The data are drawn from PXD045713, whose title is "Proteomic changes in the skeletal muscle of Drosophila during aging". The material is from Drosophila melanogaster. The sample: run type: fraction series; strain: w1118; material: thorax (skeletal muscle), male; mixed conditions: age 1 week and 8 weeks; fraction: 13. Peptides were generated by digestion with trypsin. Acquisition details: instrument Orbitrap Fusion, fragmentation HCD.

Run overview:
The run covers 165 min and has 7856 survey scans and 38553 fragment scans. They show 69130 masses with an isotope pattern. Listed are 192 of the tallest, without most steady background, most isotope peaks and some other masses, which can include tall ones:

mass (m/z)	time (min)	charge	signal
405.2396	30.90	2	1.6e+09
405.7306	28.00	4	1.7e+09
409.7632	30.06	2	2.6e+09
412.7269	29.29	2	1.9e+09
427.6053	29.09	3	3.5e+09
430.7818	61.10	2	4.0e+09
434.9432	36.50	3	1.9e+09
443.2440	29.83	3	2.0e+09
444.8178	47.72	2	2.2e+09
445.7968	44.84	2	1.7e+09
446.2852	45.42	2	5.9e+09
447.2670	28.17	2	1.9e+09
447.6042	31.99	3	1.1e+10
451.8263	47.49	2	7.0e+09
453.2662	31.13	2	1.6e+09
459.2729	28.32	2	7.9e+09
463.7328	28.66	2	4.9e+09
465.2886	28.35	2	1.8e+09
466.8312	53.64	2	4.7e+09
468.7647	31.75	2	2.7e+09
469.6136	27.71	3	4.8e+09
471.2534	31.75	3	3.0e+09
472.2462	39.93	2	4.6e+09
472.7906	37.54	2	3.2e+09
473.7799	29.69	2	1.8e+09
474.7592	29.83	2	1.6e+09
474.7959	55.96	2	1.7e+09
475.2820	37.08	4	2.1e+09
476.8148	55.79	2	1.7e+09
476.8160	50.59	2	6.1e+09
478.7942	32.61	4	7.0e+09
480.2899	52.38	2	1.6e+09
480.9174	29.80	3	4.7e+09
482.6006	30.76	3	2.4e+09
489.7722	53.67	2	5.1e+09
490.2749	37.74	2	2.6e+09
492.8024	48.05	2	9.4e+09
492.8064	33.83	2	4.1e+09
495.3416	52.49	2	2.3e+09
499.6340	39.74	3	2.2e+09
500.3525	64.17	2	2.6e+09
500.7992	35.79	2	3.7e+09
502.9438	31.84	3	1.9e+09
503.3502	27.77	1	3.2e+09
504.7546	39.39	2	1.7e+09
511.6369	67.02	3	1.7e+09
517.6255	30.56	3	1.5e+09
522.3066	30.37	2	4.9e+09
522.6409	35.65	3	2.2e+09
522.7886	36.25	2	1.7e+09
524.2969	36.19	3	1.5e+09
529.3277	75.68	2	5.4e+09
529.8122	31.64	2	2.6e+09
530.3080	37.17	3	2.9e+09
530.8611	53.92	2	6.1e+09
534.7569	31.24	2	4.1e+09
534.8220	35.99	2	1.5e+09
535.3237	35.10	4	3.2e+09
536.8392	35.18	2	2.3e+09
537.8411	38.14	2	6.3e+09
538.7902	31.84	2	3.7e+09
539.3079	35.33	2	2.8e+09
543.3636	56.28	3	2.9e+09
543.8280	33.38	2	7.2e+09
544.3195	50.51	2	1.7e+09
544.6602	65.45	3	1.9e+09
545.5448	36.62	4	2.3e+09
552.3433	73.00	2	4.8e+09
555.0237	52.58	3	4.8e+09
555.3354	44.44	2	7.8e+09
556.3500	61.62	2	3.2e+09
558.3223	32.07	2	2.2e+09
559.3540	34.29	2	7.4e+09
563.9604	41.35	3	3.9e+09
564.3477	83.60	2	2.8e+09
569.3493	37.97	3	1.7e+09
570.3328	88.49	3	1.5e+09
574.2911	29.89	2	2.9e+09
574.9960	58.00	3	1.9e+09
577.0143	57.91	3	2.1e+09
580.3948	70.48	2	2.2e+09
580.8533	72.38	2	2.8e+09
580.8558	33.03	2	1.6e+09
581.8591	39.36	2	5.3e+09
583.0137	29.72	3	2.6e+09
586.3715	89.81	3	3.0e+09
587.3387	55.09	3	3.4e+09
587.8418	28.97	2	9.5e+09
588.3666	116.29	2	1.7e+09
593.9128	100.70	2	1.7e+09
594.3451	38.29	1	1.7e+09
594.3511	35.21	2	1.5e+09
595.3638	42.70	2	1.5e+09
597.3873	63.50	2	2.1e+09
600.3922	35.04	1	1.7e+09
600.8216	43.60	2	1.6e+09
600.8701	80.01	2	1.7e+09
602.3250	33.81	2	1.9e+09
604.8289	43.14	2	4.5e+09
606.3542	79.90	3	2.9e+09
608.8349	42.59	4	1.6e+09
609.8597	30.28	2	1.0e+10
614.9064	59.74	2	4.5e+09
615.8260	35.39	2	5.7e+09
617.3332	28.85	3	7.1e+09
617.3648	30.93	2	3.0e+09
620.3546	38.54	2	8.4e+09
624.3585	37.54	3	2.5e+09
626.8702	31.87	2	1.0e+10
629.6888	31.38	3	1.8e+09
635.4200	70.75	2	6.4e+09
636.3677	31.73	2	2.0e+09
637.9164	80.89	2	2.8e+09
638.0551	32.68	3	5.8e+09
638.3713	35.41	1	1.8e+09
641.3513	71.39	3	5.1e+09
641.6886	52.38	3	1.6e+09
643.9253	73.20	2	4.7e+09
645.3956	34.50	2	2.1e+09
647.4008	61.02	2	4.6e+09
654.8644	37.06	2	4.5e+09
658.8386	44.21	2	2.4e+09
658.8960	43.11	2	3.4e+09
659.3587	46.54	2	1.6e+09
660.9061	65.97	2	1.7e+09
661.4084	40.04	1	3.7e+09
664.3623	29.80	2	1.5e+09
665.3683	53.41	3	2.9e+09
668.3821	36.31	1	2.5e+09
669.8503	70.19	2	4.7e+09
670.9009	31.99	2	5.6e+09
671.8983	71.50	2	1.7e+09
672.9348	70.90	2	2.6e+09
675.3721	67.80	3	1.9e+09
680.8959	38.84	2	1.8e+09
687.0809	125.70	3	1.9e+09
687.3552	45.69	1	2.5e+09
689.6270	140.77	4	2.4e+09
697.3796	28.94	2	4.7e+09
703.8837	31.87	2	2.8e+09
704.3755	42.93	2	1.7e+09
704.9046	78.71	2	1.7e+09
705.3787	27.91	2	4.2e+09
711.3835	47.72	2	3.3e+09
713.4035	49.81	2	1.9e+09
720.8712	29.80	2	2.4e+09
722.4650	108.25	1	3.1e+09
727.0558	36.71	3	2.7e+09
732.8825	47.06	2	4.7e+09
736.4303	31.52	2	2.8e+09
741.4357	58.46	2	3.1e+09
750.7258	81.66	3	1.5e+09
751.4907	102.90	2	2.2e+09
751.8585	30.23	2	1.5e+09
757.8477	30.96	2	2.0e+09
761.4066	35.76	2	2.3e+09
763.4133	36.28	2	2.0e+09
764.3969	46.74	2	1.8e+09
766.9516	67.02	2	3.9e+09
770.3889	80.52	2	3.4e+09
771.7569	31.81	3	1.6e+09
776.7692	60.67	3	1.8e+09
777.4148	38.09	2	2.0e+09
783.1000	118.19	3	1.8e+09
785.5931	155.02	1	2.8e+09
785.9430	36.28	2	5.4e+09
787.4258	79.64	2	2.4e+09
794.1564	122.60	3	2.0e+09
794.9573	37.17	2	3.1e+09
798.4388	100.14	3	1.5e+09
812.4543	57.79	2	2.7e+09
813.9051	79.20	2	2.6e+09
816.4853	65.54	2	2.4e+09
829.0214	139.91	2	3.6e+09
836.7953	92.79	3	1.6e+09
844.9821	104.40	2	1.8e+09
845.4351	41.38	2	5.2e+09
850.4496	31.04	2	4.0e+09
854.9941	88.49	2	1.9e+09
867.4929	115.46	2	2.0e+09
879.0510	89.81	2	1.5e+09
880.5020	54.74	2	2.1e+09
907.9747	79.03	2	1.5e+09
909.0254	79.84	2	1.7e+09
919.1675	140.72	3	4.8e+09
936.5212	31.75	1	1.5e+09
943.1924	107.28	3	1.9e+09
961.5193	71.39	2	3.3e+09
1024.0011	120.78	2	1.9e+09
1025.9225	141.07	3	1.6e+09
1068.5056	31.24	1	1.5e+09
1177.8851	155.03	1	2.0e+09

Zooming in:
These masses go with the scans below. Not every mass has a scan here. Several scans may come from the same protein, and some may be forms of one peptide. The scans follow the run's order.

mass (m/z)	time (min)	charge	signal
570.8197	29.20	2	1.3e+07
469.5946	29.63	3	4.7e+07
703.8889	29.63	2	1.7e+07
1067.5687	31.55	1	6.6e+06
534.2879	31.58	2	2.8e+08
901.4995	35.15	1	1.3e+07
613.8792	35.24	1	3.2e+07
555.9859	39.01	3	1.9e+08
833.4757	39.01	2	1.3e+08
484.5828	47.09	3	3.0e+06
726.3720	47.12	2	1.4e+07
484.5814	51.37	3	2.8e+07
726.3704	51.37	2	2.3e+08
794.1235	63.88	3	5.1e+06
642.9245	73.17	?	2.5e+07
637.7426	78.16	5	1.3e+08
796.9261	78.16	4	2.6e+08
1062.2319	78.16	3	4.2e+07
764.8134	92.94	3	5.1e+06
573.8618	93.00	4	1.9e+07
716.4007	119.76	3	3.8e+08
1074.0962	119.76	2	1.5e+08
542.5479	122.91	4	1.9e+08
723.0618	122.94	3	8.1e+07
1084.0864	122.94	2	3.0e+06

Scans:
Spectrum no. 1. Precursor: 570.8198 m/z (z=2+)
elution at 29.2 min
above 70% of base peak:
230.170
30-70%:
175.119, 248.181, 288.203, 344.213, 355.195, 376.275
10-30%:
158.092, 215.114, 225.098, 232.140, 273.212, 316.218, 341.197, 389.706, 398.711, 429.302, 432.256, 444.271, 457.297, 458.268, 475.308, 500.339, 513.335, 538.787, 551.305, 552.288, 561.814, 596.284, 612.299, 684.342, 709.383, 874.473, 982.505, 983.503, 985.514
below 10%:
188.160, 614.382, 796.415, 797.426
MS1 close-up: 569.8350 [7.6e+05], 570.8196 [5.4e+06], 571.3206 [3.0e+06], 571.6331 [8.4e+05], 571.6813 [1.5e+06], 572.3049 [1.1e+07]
Annotated peaks:
175.119 y1
232.140 y2
432.256 y4
684.342 y6
797.426 y7
344.213 b1
457.297 b2
709.383 b4
355.195 b4++
796.415 b5
398.711 b5++
158.092 y1-NH3
215.114 y2-NH3
551.305 y5-H2O
552.288 y5-NH3
389.706 b5-H2O++
316.218 a1
429.302 a2
561.814 parent-H2O++
225.098 HS internal
230.170 intact tag
Top hit: [TMT6plex]-NLDHSLGR
Conf.: secure
Other contenders: nothing close
From: Short stop, isoform H (shot, A1Z9J3)

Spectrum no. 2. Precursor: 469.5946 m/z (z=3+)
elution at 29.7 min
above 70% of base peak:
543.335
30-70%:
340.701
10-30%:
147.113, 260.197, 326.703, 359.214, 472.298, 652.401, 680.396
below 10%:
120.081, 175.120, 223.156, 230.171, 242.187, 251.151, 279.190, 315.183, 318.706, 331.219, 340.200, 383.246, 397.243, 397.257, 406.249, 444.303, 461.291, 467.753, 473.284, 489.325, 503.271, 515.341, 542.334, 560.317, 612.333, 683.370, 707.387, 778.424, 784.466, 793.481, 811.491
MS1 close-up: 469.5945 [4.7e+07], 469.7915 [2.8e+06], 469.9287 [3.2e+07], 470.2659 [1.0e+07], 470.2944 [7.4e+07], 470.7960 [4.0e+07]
Annotated peaks:
175.120 y1
473.284 y4
560.317 y5
707.387 y6
778.424 y7
315.183 b3++
467.753 b6++
503.271 b7++
612.333 b3-NH3
683.370 b4-NH3
120.081 Imm-F
230.171 intact tag
Top hit: [TMT6plex]-RQDAFSAVQR
Conf.: probable
Other contenders: nothing close
From: Short stop, isoform H (shot, A1Z9J3)

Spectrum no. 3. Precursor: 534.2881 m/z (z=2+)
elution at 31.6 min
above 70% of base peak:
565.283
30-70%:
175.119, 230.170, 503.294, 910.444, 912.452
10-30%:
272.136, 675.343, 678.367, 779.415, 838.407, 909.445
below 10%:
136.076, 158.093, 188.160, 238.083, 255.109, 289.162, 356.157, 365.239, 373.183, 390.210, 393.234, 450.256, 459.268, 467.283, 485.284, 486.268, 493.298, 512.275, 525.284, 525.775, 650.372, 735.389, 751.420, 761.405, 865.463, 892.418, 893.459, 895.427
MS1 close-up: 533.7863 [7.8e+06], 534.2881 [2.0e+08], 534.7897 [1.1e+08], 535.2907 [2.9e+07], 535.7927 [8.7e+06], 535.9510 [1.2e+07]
Annotated peaks:
175.119 y1
289.162 y2
390.210 y3
503.294 y4
675.343 y6
393.234 b1
450.256 b2
565.283 b3
678.367 b4
779.415 b5
893.459 b6
158.093 y1-NH3
272.136 y2-NH3
373.183 y3-NH3
485.284 y4-H2O
486.268 y4-NH3
761.405 b5-H2O
365.239 a1
650.372 a4
751.420 a5
865.463 a6
525.284 parent-H2O++
525.775 parent-NH3++
136.076 Imm-Y
230.170 intact tag
Top hit: [TMT6plex]-YGDLTNR
Conf.: secure
Other contenders: nothing close
From: Short stop, isoform H (shot, A1Z9J3)

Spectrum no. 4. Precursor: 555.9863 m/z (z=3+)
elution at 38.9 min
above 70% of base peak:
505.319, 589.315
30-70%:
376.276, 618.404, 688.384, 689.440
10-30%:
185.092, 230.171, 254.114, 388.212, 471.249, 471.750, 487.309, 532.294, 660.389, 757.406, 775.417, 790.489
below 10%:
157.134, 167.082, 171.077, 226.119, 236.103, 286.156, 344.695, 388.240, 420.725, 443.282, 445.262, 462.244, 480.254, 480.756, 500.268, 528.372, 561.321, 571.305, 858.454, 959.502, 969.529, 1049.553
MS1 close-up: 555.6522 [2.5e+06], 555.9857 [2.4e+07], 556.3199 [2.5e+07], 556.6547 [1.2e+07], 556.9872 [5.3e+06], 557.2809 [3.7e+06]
Annotated peaks:
376.276 y1
505.319 y2
618.404 y3
689.440 y4
790.489 y5
388.240 b2
445.262 b3
532.294 b4
589.315 b5
688.384 b6
775.417 b7
487.309 y2-H2O
571.305 b5-H2O
757.406 b7-H2O
858.454 b8-H2O
959.502 b9-H2O
561.321 a5
660.389 a6
230.171 intact tag
Top hit: [TMT6plex]-SAGSGVSTTAIEK[TMT6plex]
Conf.: secure
Other contenders: nothing close
From: Short stop, isoform H (shot, A1Z9J3)

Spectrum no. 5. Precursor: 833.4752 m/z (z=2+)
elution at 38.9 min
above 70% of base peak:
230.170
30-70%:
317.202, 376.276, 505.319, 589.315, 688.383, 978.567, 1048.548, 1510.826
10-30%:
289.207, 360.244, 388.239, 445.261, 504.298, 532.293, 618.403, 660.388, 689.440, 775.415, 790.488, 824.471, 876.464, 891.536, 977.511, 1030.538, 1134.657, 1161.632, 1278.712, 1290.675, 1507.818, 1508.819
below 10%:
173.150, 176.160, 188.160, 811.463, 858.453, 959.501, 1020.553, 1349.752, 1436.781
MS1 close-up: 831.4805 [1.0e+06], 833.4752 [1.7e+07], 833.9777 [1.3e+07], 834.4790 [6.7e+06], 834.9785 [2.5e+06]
The same neutral mass as scan 4, in a different charge state and at about the same time. The peaks in common include scan 4's b5, b6, b7, y1, y2, y3, y4 and y5.
Annotated peaks:
376.276 y1
505.319 y2
618.403 y3
689.440 y4
790.488 y5
891.536 y6
978.567 y7
1134.657 y9
1278.712 y11
1349.752 y12
317.202 b1
388.239 b2
445.261 b3
532.293 b4
589.315 b5
688.383 b6
775.415 b7
876.464 b8
977.511 b9
1048.548 b10
1161.632 b11
1290.675 b12
858.453 b8-H2O
959.501 b9-H2O
1030.538 b10-H2O
289.207 a1
360.244 a2
504.298 a4
660.388 a6
1020.553 a10
824.471 parent-H2O++
230.170 intact tag
Top hit: [TMT6plex]-SAGSGVSTTAIEK[TMT6plex]
Conf.: secure
Other contenders: nothing close
From: Short stop, isoform H (shot, A1Z9J3)

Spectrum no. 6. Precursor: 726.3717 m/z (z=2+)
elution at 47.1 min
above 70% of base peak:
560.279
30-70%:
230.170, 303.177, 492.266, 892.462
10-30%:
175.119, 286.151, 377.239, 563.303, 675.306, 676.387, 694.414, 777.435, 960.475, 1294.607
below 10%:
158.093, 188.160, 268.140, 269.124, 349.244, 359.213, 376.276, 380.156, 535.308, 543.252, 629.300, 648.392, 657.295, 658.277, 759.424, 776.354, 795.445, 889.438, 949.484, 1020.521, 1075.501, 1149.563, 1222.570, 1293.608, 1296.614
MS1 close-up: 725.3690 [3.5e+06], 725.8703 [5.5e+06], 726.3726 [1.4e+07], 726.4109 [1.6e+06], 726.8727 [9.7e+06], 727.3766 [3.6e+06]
Annotated peaks:
175.119 y1
303.177 y2
560.279 y5
675.306 y6
776.354 y7
889.438 y8
960.475 y9
1075.501 y10
377.239 b1
492.266 b2
563.303 b3
676.387 b4
777.435 b5
892.462 b6
949.484 b7
1020.521 b8
1149.563 b9
158.093 y1-NH3
286.151 y2-NH3
543.252 y5-NH3
657.295 y6-H2O
658.277 y6-NH3
759.424 b5-H2O
349.244 a1
535.308 a3
648.392 a4
230.170 intact tag
Top hit: [TMT6plex]-FDALTDGAEQR
Conf.: secure
Other contenders: nothing close
From: Short stop, isoform H (shot, A1Z9J3)

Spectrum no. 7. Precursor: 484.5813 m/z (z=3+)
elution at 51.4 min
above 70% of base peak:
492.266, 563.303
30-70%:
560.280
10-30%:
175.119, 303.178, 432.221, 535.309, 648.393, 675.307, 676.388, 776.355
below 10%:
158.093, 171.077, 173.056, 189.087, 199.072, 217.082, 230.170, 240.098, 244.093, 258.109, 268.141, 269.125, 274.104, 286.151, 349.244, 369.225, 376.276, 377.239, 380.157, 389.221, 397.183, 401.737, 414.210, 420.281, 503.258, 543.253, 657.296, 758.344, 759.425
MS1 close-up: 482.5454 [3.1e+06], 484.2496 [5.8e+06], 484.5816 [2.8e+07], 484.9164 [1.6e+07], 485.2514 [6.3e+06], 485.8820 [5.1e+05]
Same neutral mass as scan 6, in a different charge state, but 4 min later. The peaks in common include scan 6's b2, b3, b4, y1, y2, y5, y6 and y7.
Annotated peaks:
175.119 y1
303.178 y2
432.221 y3
503.258 y4
560.280 y5
675.307 y6
776.355 y7
377.239 b1
492.266 b2
563.303 b3
676.388 b4
158.093 y1-NH3
286.151 y2-NH3
414.210 y3-H2O
543.253 y5-NH3
657.296 y6-H2O
758.344 y7-H2O
759.425 b5-H2O
349.244 a1
535.309 a3
648.393 a4
173.056 DG internal
189.087 TD-CO internal
199.072 TD-H2O internal
217.082 TD internal
240.098 EQ-H2O internal
244.093 DGA internal
258.109 EQ internal
274.104 TDG internal
230.170 intact tag
Top hit: [TMT6plex]-FDALTDGAEQR
Conf.: secure
Other contenders: nothing close
From: Short stop, isoform H (shot, A1Z9J3)

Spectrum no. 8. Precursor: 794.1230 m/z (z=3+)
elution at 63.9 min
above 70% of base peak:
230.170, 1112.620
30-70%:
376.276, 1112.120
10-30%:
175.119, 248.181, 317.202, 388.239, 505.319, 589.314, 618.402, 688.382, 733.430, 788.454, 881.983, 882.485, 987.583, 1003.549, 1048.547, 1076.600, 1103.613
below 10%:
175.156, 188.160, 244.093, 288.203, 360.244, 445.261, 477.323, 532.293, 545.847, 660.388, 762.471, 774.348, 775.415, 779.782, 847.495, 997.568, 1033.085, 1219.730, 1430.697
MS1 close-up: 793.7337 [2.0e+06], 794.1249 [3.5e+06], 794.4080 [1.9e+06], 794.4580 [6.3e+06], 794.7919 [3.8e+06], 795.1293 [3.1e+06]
Relative to scan 4, this peptide measures about 714.41 Da heavier. The peaks in common include scan 4's b3, b4, b5, b6, b7, y1, y2 and y3.
Annotated peaks:
376.276 y1
505.319 y2
618.402 y3
733.430 y4
545.847 y5++
1219.730 y6
317.202 b1
388.239 b2
445.261 b3
532.293 b4
589.314 b5
688.382 b6
775.415 b7
1048.547 b10
881.983 b14++
360.244 a2
660.388 a6
788.454 parent-NH3+++
230.170 intact tag
882.485 b14++ iso1
Top hit: [TMT6plex]-SAGSGVSTTAIEK[TMT6plex]DLEK[TMT6plex]
Conf.: secure
Other contenders: nothing close
From: Short stop, isoform H (shot, A1Z9J3)

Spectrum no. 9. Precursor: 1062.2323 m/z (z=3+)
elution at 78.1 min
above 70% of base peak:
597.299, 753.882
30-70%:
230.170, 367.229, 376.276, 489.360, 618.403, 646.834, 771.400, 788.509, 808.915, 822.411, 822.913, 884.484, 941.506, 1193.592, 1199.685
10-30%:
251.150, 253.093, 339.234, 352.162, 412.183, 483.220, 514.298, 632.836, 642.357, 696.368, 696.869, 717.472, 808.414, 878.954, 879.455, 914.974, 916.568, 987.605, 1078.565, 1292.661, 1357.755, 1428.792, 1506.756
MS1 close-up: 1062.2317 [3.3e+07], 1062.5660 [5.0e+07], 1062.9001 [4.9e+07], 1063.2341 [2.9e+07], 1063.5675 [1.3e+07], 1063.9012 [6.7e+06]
Annotated peaks:
376.276 y1
489.360 y2
618.403 y3
717.472 y4
788.509 y5
916.568 y6
987.605 y7
1199.685 y9
1357.755 y11
1428.792 y12
367.229 b1
514.298 b2
642.357 b3
771.400 b4
884.484 b5
941.506 b6
1078.565 b7
1193.592 b8
597.299 b8++
1292.661 b9
646.834 b9++
696.368 b10++
1506.756 b11
753.882 b11++
822.411 b12++
878.954 b13++
339.234 a1
251.150 HL internal
253.093 HD internal
352.162 HDV internal
412.183 PDAQ internal
483.220 PDAQA internal
230.170 intact tag
696.869 b10++ iso1
822.913 b12++ iso1
879.455 b13++ iso1
Top hit: [TMT6plex]-HFQELGHDVVDHLAGTPDAQAVEIK[TMT6plex]
Conf.: secure
Other contenders: nothing close
From: Short stop, isoform H (shot, A1Z9J3)

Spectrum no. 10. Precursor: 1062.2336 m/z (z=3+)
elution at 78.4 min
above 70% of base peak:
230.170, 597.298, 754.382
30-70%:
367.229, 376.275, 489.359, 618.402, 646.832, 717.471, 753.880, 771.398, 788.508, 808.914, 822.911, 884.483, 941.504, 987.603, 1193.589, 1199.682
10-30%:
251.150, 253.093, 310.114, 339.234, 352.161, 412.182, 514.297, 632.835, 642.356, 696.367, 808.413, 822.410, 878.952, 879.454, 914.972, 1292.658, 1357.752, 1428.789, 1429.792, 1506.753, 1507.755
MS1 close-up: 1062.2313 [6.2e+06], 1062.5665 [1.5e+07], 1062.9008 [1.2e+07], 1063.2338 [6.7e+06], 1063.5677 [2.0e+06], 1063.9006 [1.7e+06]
The same precursor as scan 9 and at about the same time. Shared peaks include that scan's y2, y3, y4, y5, y7, y9, y11 and y12.
Annotated peaks:
376.275 y1
489.359 y2
618.402 y3
717.471 y4
788.508 y5
987.603 y7
1199.682 y9
1357.752 y11
1428.789 y12
367.229 b1
514.297 b2
642.356 b3
771.398 b4
884.483 b5
941.504 b6
1193.589 b8
597.298 b8++
1292.658 b9
646.832 b9++
696.367 b10++
1506.753 b11
753.880 b11++
822.410 b12++
878.952 b13++
339.234 a1
251.150 HL internal
253.093 HD internal
310.114 GHD internal
352.161 HDV internal
412.182 PDAQ internal
230.170 intact tag
754.382 b11++ iso1
822.911 b12++ iso1
879.454 b13++ iso1
1429.792 y12 iso1
1507.755 b11 iso1
Top hit: [TMT6plex]-HFQELGHDVVDHLAGTPDAQAVEIK[TMT6plex]
Conf.: secure
Other contenders: nothing close
From: Short stop, isoform H (shot, A1Z9J3)

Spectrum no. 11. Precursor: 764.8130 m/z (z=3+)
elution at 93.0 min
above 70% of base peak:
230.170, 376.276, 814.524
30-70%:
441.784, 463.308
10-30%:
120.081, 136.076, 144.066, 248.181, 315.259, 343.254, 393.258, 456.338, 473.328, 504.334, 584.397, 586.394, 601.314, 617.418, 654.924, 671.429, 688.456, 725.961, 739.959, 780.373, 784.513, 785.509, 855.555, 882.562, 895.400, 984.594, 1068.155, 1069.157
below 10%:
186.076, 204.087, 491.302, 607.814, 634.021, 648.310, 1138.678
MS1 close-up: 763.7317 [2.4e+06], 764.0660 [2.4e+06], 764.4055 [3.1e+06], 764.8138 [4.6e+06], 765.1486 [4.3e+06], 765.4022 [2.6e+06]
Annotated peaks:
376.276 y1
491.302 y2
814.524 y5
586.394 y6++
654.924 y7++
343.254 b1
456.338 b2
584.397 b3
671.429 b4
784.513 b5
855.555 b6
984.594 b7
739.959 b9++
315.259 a1
230.170 intact tag
Top hit: [TMT6plex]-LLQSIAEHK[TMT6plex]PLLDK[TMT6plex]
Conf.: secure
Other contenders: nothing close
From: Short stop, isoform H (shot, A1Z9J3)

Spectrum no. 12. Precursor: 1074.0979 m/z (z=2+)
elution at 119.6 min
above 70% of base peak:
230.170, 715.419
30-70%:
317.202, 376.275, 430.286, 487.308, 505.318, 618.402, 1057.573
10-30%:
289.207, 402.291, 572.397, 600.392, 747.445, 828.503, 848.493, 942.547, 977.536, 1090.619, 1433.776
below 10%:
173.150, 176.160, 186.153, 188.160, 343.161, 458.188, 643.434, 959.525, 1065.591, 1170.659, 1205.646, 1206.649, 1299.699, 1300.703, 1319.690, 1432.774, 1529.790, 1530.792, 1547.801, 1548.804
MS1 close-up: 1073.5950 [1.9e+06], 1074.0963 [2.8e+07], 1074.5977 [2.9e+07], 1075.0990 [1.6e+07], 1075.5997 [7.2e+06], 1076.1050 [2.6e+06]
Annotated peaks:
376.275 y1
505.318 y2
618.402 y3
747.445 y4
848.493 y5
977.536 y6
1090.619 y7
1205.646 y8
1319.690 y9
1432.774 y10
1547.801 y11
317.202 b1
430.286 b2
487.308 b3
600.392 b4
715.419 b5
828.503 b6
942.547 b7
1057.573 b8
1170.659 b9
1299.699 b10
1529.790 b12
959.525 y6-H2O
289.207 a1
402.291 a2
572.397 a4
1065.591 parent-NH3++
343.161 DLN internal
458.188 DLND internal
230.170 intact tag
1206.649 y8 iso1
1300.703 b10 iso1
1433.776 y10 iso1
1530.792 b12 iso1
1548.804 y11 iso1
Top hit: [TMT6plex]-SLGIDLNDLETEIEK[TMT6plex]
Conf.: secure
Other contenders: nothing close
From: Short stop, isoform H (shot, A1Z9J3)

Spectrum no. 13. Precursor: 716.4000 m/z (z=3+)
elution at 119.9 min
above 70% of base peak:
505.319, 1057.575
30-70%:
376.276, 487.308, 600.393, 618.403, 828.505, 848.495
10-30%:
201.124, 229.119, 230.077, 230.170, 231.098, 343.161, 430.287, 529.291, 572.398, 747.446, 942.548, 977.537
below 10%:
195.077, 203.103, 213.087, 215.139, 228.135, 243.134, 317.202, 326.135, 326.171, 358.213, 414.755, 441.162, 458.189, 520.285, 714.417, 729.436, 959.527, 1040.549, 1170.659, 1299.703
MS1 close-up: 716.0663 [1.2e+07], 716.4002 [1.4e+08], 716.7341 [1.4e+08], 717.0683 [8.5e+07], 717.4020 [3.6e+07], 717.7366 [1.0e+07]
The same neutral mass as scan 12, in a different charge state and at about the same time. Recurring here: that scan's b9, b10, y1, y2, y3, y4, y5 and y6.
Annotated peaks:
376.276 y1
505.319 y2
618.403 y3
747.446 y4
848.495 y5
977.537 y6
317.202 b1
430.287 b2
487.308 b3
600.393 b4
828.505 b6
942.548 b7
1057.575 b8
1170.659 b9
1299.703 b10
729.436 y4-H2O
959.527 y6-H2O
1040.549 b8-NH3
572.398 a4
201.124 ID-CO internal
203.103 ET-CO internal
213.087 ET-H2O internal
215.139 LE-CO internal
228.135 LN internal
229.119 ID internal
230.077 ND internal
231.098 ET internal
243.134 LE internal
343.161 DLN internal
458.189 DLND internal
230.170 intact tag
Top hit: [TMT6plex]-SLGIDLNDLETEIEK[TMT6plex]
Conf.: secure
Other contenders: nothing close
From: Short stop, isoform H (shot, A1Z9J3)

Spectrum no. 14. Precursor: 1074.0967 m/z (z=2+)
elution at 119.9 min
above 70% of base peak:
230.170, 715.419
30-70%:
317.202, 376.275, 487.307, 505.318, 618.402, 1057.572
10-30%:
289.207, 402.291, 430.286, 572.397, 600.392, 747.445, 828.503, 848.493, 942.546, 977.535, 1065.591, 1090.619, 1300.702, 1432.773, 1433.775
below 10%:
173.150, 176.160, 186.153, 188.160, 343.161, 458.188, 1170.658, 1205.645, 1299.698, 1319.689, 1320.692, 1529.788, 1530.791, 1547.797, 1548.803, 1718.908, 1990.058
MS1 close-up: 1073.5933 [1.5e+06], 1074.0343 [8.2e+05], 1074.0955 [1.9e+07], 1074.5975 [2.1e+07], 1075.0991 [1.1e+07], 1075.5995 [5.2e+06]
The same neutral mass as scan 13, in a different charge state and at about the same time. Recurring here: that scan's b9, b10, y1, y2, y3, y4, y5 and y6.
Annotated peaks:
376.275 y1
505.318 y2
618.402 y3
747.445 y4
848.493 y5
977.535 y6
1090.619 y7
1205.645 y8
1319.689 y9
1432.773 y10
1547.797 y11
317.202 b1
430.286 b2
487.307 b3
600.392 b4
715.419 b5
828.503 b6
942.546 b7
1057.572 b8
1170.658 b9
1299.698 b10
1529.788 b12
289.207 a1
402.291 a2
572.397 a4
1065.591 parent-NH3++
343.161 DLN internal
458.188 DLND internal
230.170 intact tag
1300.702 b10 iso1
1320.692 y9 iso1
1433.775 y10 iso1
1530.791 b12 iso1
1548.803 y11 iso1
Top hit: [TMT6plex]-SLGIDLNDLETEIEK[TMT6plex]
Conf.: secure
Other contenders: nothing close
From: Short stop, isoform H (shot, A1Z9J3)

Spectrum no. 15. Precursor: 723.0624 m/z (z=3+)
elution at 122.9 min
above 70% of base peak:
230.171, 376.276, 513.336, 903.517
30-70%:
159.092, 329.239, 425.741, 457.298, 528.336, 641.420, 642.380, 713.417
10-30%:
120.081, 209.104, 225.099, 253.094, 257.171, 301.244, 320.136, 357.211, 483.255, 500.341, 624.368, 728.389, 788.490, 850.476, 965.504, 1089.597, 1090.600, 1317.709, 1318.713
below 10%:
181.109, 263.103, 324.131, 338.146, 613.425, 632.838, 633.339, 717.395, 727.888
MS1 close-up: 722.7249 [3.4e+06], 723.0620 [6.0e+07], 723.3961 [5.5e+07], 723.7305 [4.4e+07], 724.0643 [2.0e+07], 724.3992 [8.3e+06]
Annotated peaks:
376.276 y1
513.336 y2
257.171 y2++
642.380 y3
713.417 y4
357.211 y4++
850.476 y5
425.741 y5++
965.504 y6
483.255 y6++
632.838 y8++
329.239 b1
457.298 b2
528.336 b3
641.420 b4
788.490 b5
903.517 b6
1089.597 b7
1317.709 b9
727.888 b10++
624.368 y3-H2O
301.244 a1
500.341 a3
613.425 a4
717.395 parent-NH3+++
181.109 HA-CO internal
209.104 HA internal
225.099 DH-CO internal
253.094 DH internal
263.103 FD internal
320.136 HAE-H2O internal
324.131 DHA internal
338.146 HAE internal
120.081 Imm-F
159.092 Imm-W
230.171 intact tag
633.339 y8++ iso1
728.389 b10++ iso1
1090.600 b7 iso1
1318.713 b9 iso1
Top hit: [TMT6plex]-VQALFDWLDHAEHK[TMT6plex]
Conf.: secure
Other contenders: nothing close
From: Short stop, isoform H (shot, A1Z9J3)

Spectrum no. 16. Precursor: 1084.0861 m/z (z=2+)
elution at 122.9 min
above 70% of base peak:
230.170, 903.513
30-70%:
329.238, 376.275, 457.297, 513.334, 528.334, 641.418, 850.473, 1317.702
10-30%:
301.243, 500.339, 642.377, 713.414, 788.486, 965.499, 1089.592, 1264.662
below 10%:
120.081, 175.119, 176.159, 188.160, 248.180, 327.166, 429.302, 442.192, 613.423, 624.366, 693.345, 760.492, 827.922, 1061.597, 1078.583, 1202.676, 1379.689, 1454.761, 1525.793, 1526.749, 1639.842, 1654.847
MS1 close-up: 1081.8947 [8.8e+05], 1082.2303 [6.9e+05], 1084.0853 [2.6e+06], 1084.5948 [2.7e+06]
The same neutral mass as scan 15, in a different charge state and at about the same time. Recurring here: that scan's b7, b9, y1, y2, y3, y4, y5 and y6.
Annotated peaks:
376.275 y1
513.334 y2
642.377 y3
713.414 y4
850.473 y5
965.499 y6
1078.583 y7
1264.662 y8
1379.689 y9
1526.749 y10
1639.842 y11
329.238 b1
457.297 b2
528.334 b3
641.418 b4
788.486 b5
903.513 b6
1089.592 b7
1202.676 b8
1317.702 b9
1454.761 b10
1525.793 b11
1654.847 b12
827.922 b12++
624.366 y3-H2O
301.243 a1
429.302 a2
500.339 a3
613.423 a4
760.492 a5
1061.597 a7
120.081 Imm-F
230.170 intact tag
Top hit: [TMT6plex]-VQALFDWLDHAEHK[TMT6plex]
Conf.: secure
Other contenders: nothing close
From: Short stop, isoform H (shot, A1Z9J3)

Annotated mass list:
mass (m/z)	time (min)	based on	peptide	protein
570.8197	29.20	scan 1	[TMT6plex]-NLDHSLGR	shot
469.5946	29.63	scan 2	[TMT6plex]-RQDAFSAVQR	shot
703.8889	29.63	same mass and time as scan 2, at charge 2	[TMT6plex]-RQDAFSAVQR	shot
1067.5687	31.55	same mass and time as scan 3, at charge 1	[TMT6plex]-YGDLTNR	shot
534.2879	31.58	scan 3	[TMT6plex]-YGDLTNR	shot
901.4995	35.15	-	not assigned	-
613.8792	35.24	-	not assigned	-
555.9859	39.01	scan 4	[TMT6plex]-SAGSGVSTTAIEK[TMT6plex]	shot
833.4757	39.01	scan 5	[TMT6plex]-SAGSGVSTTAIEK[TMT6plex]	shot
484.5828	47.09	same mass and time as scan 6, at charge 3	[TMT6plex]-FDALTDGAEQR	shot
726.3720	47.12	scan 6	[TMT6plex]-FDALTDGAEQR	shot
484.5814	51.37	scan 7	[TMT6plex]-FDALTDGAEQR	shot
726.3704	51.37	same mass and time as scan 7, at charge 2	[TMT6plex]-FDALTDGAEQR	shot
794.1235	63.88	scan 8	[TMT6plex]-SAGSGVSTTAIEK[TMT6plex]DLEK[TMT6plex]	shot
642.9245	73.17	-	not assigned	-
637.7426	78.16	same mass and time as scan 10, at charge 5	[TMT6plex]-HFQELGHDVVDHLAGTPDAQAVEIK[TMT6plex]	shot
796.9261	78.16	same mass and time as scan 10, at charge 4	[TMT6plex]-HFQELGHDVVDHLAGTPDAQAVEIK[TMT6plex]	shot
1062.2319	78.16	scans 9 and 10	[TMT6plex]-HFQELGHDVVDHLAGTPDAQAVEIK[TMT6plex]	shot
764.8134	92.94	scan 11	[TMT6plex]-LLQSIAEHK[TMT6plex]PLLDK[TMT6plex]	shot
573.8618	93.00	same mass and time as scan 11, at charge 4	[TMT6plex]-LLQSIAEHK[TMT6plex]PLLDK[TMT6plex]	shot
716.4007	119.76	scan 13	[TMT6plex]-SLGIDLNDLETEIEK[TMT6plex]	shot
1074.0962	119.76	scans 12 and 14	[TMT6plex]-SLGIDLNDLETEIEK[TMT6plex]	shot
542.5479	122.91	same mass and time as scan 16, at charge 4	[TMT6plex]-VQALFDWLDHAEHK[TMT6plex]	shot
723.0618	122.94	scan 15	[TMT6plex]-VQALFDWLDHAEHK[TMT6plex]	shot
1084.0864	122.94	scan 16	[TMT6plex]-VQALFDWLDHAEHK[TMT6plex]	shot

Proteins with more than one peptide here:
- Scans 1, 2, 3, 4, 5, 6, 7, 8, 9, 10, 11, 12, 13, 14, 15 and 16: 10 peptides of Short stop, isoform H (shot, A1Z9J3). These scans cover residues 5851-5875, 6233-6240, 6343-6357, 6512-6528, 6642-6652, 6860-6866, 7134-7147, 7250-7259 and 8084-8097 of its 8805 residues.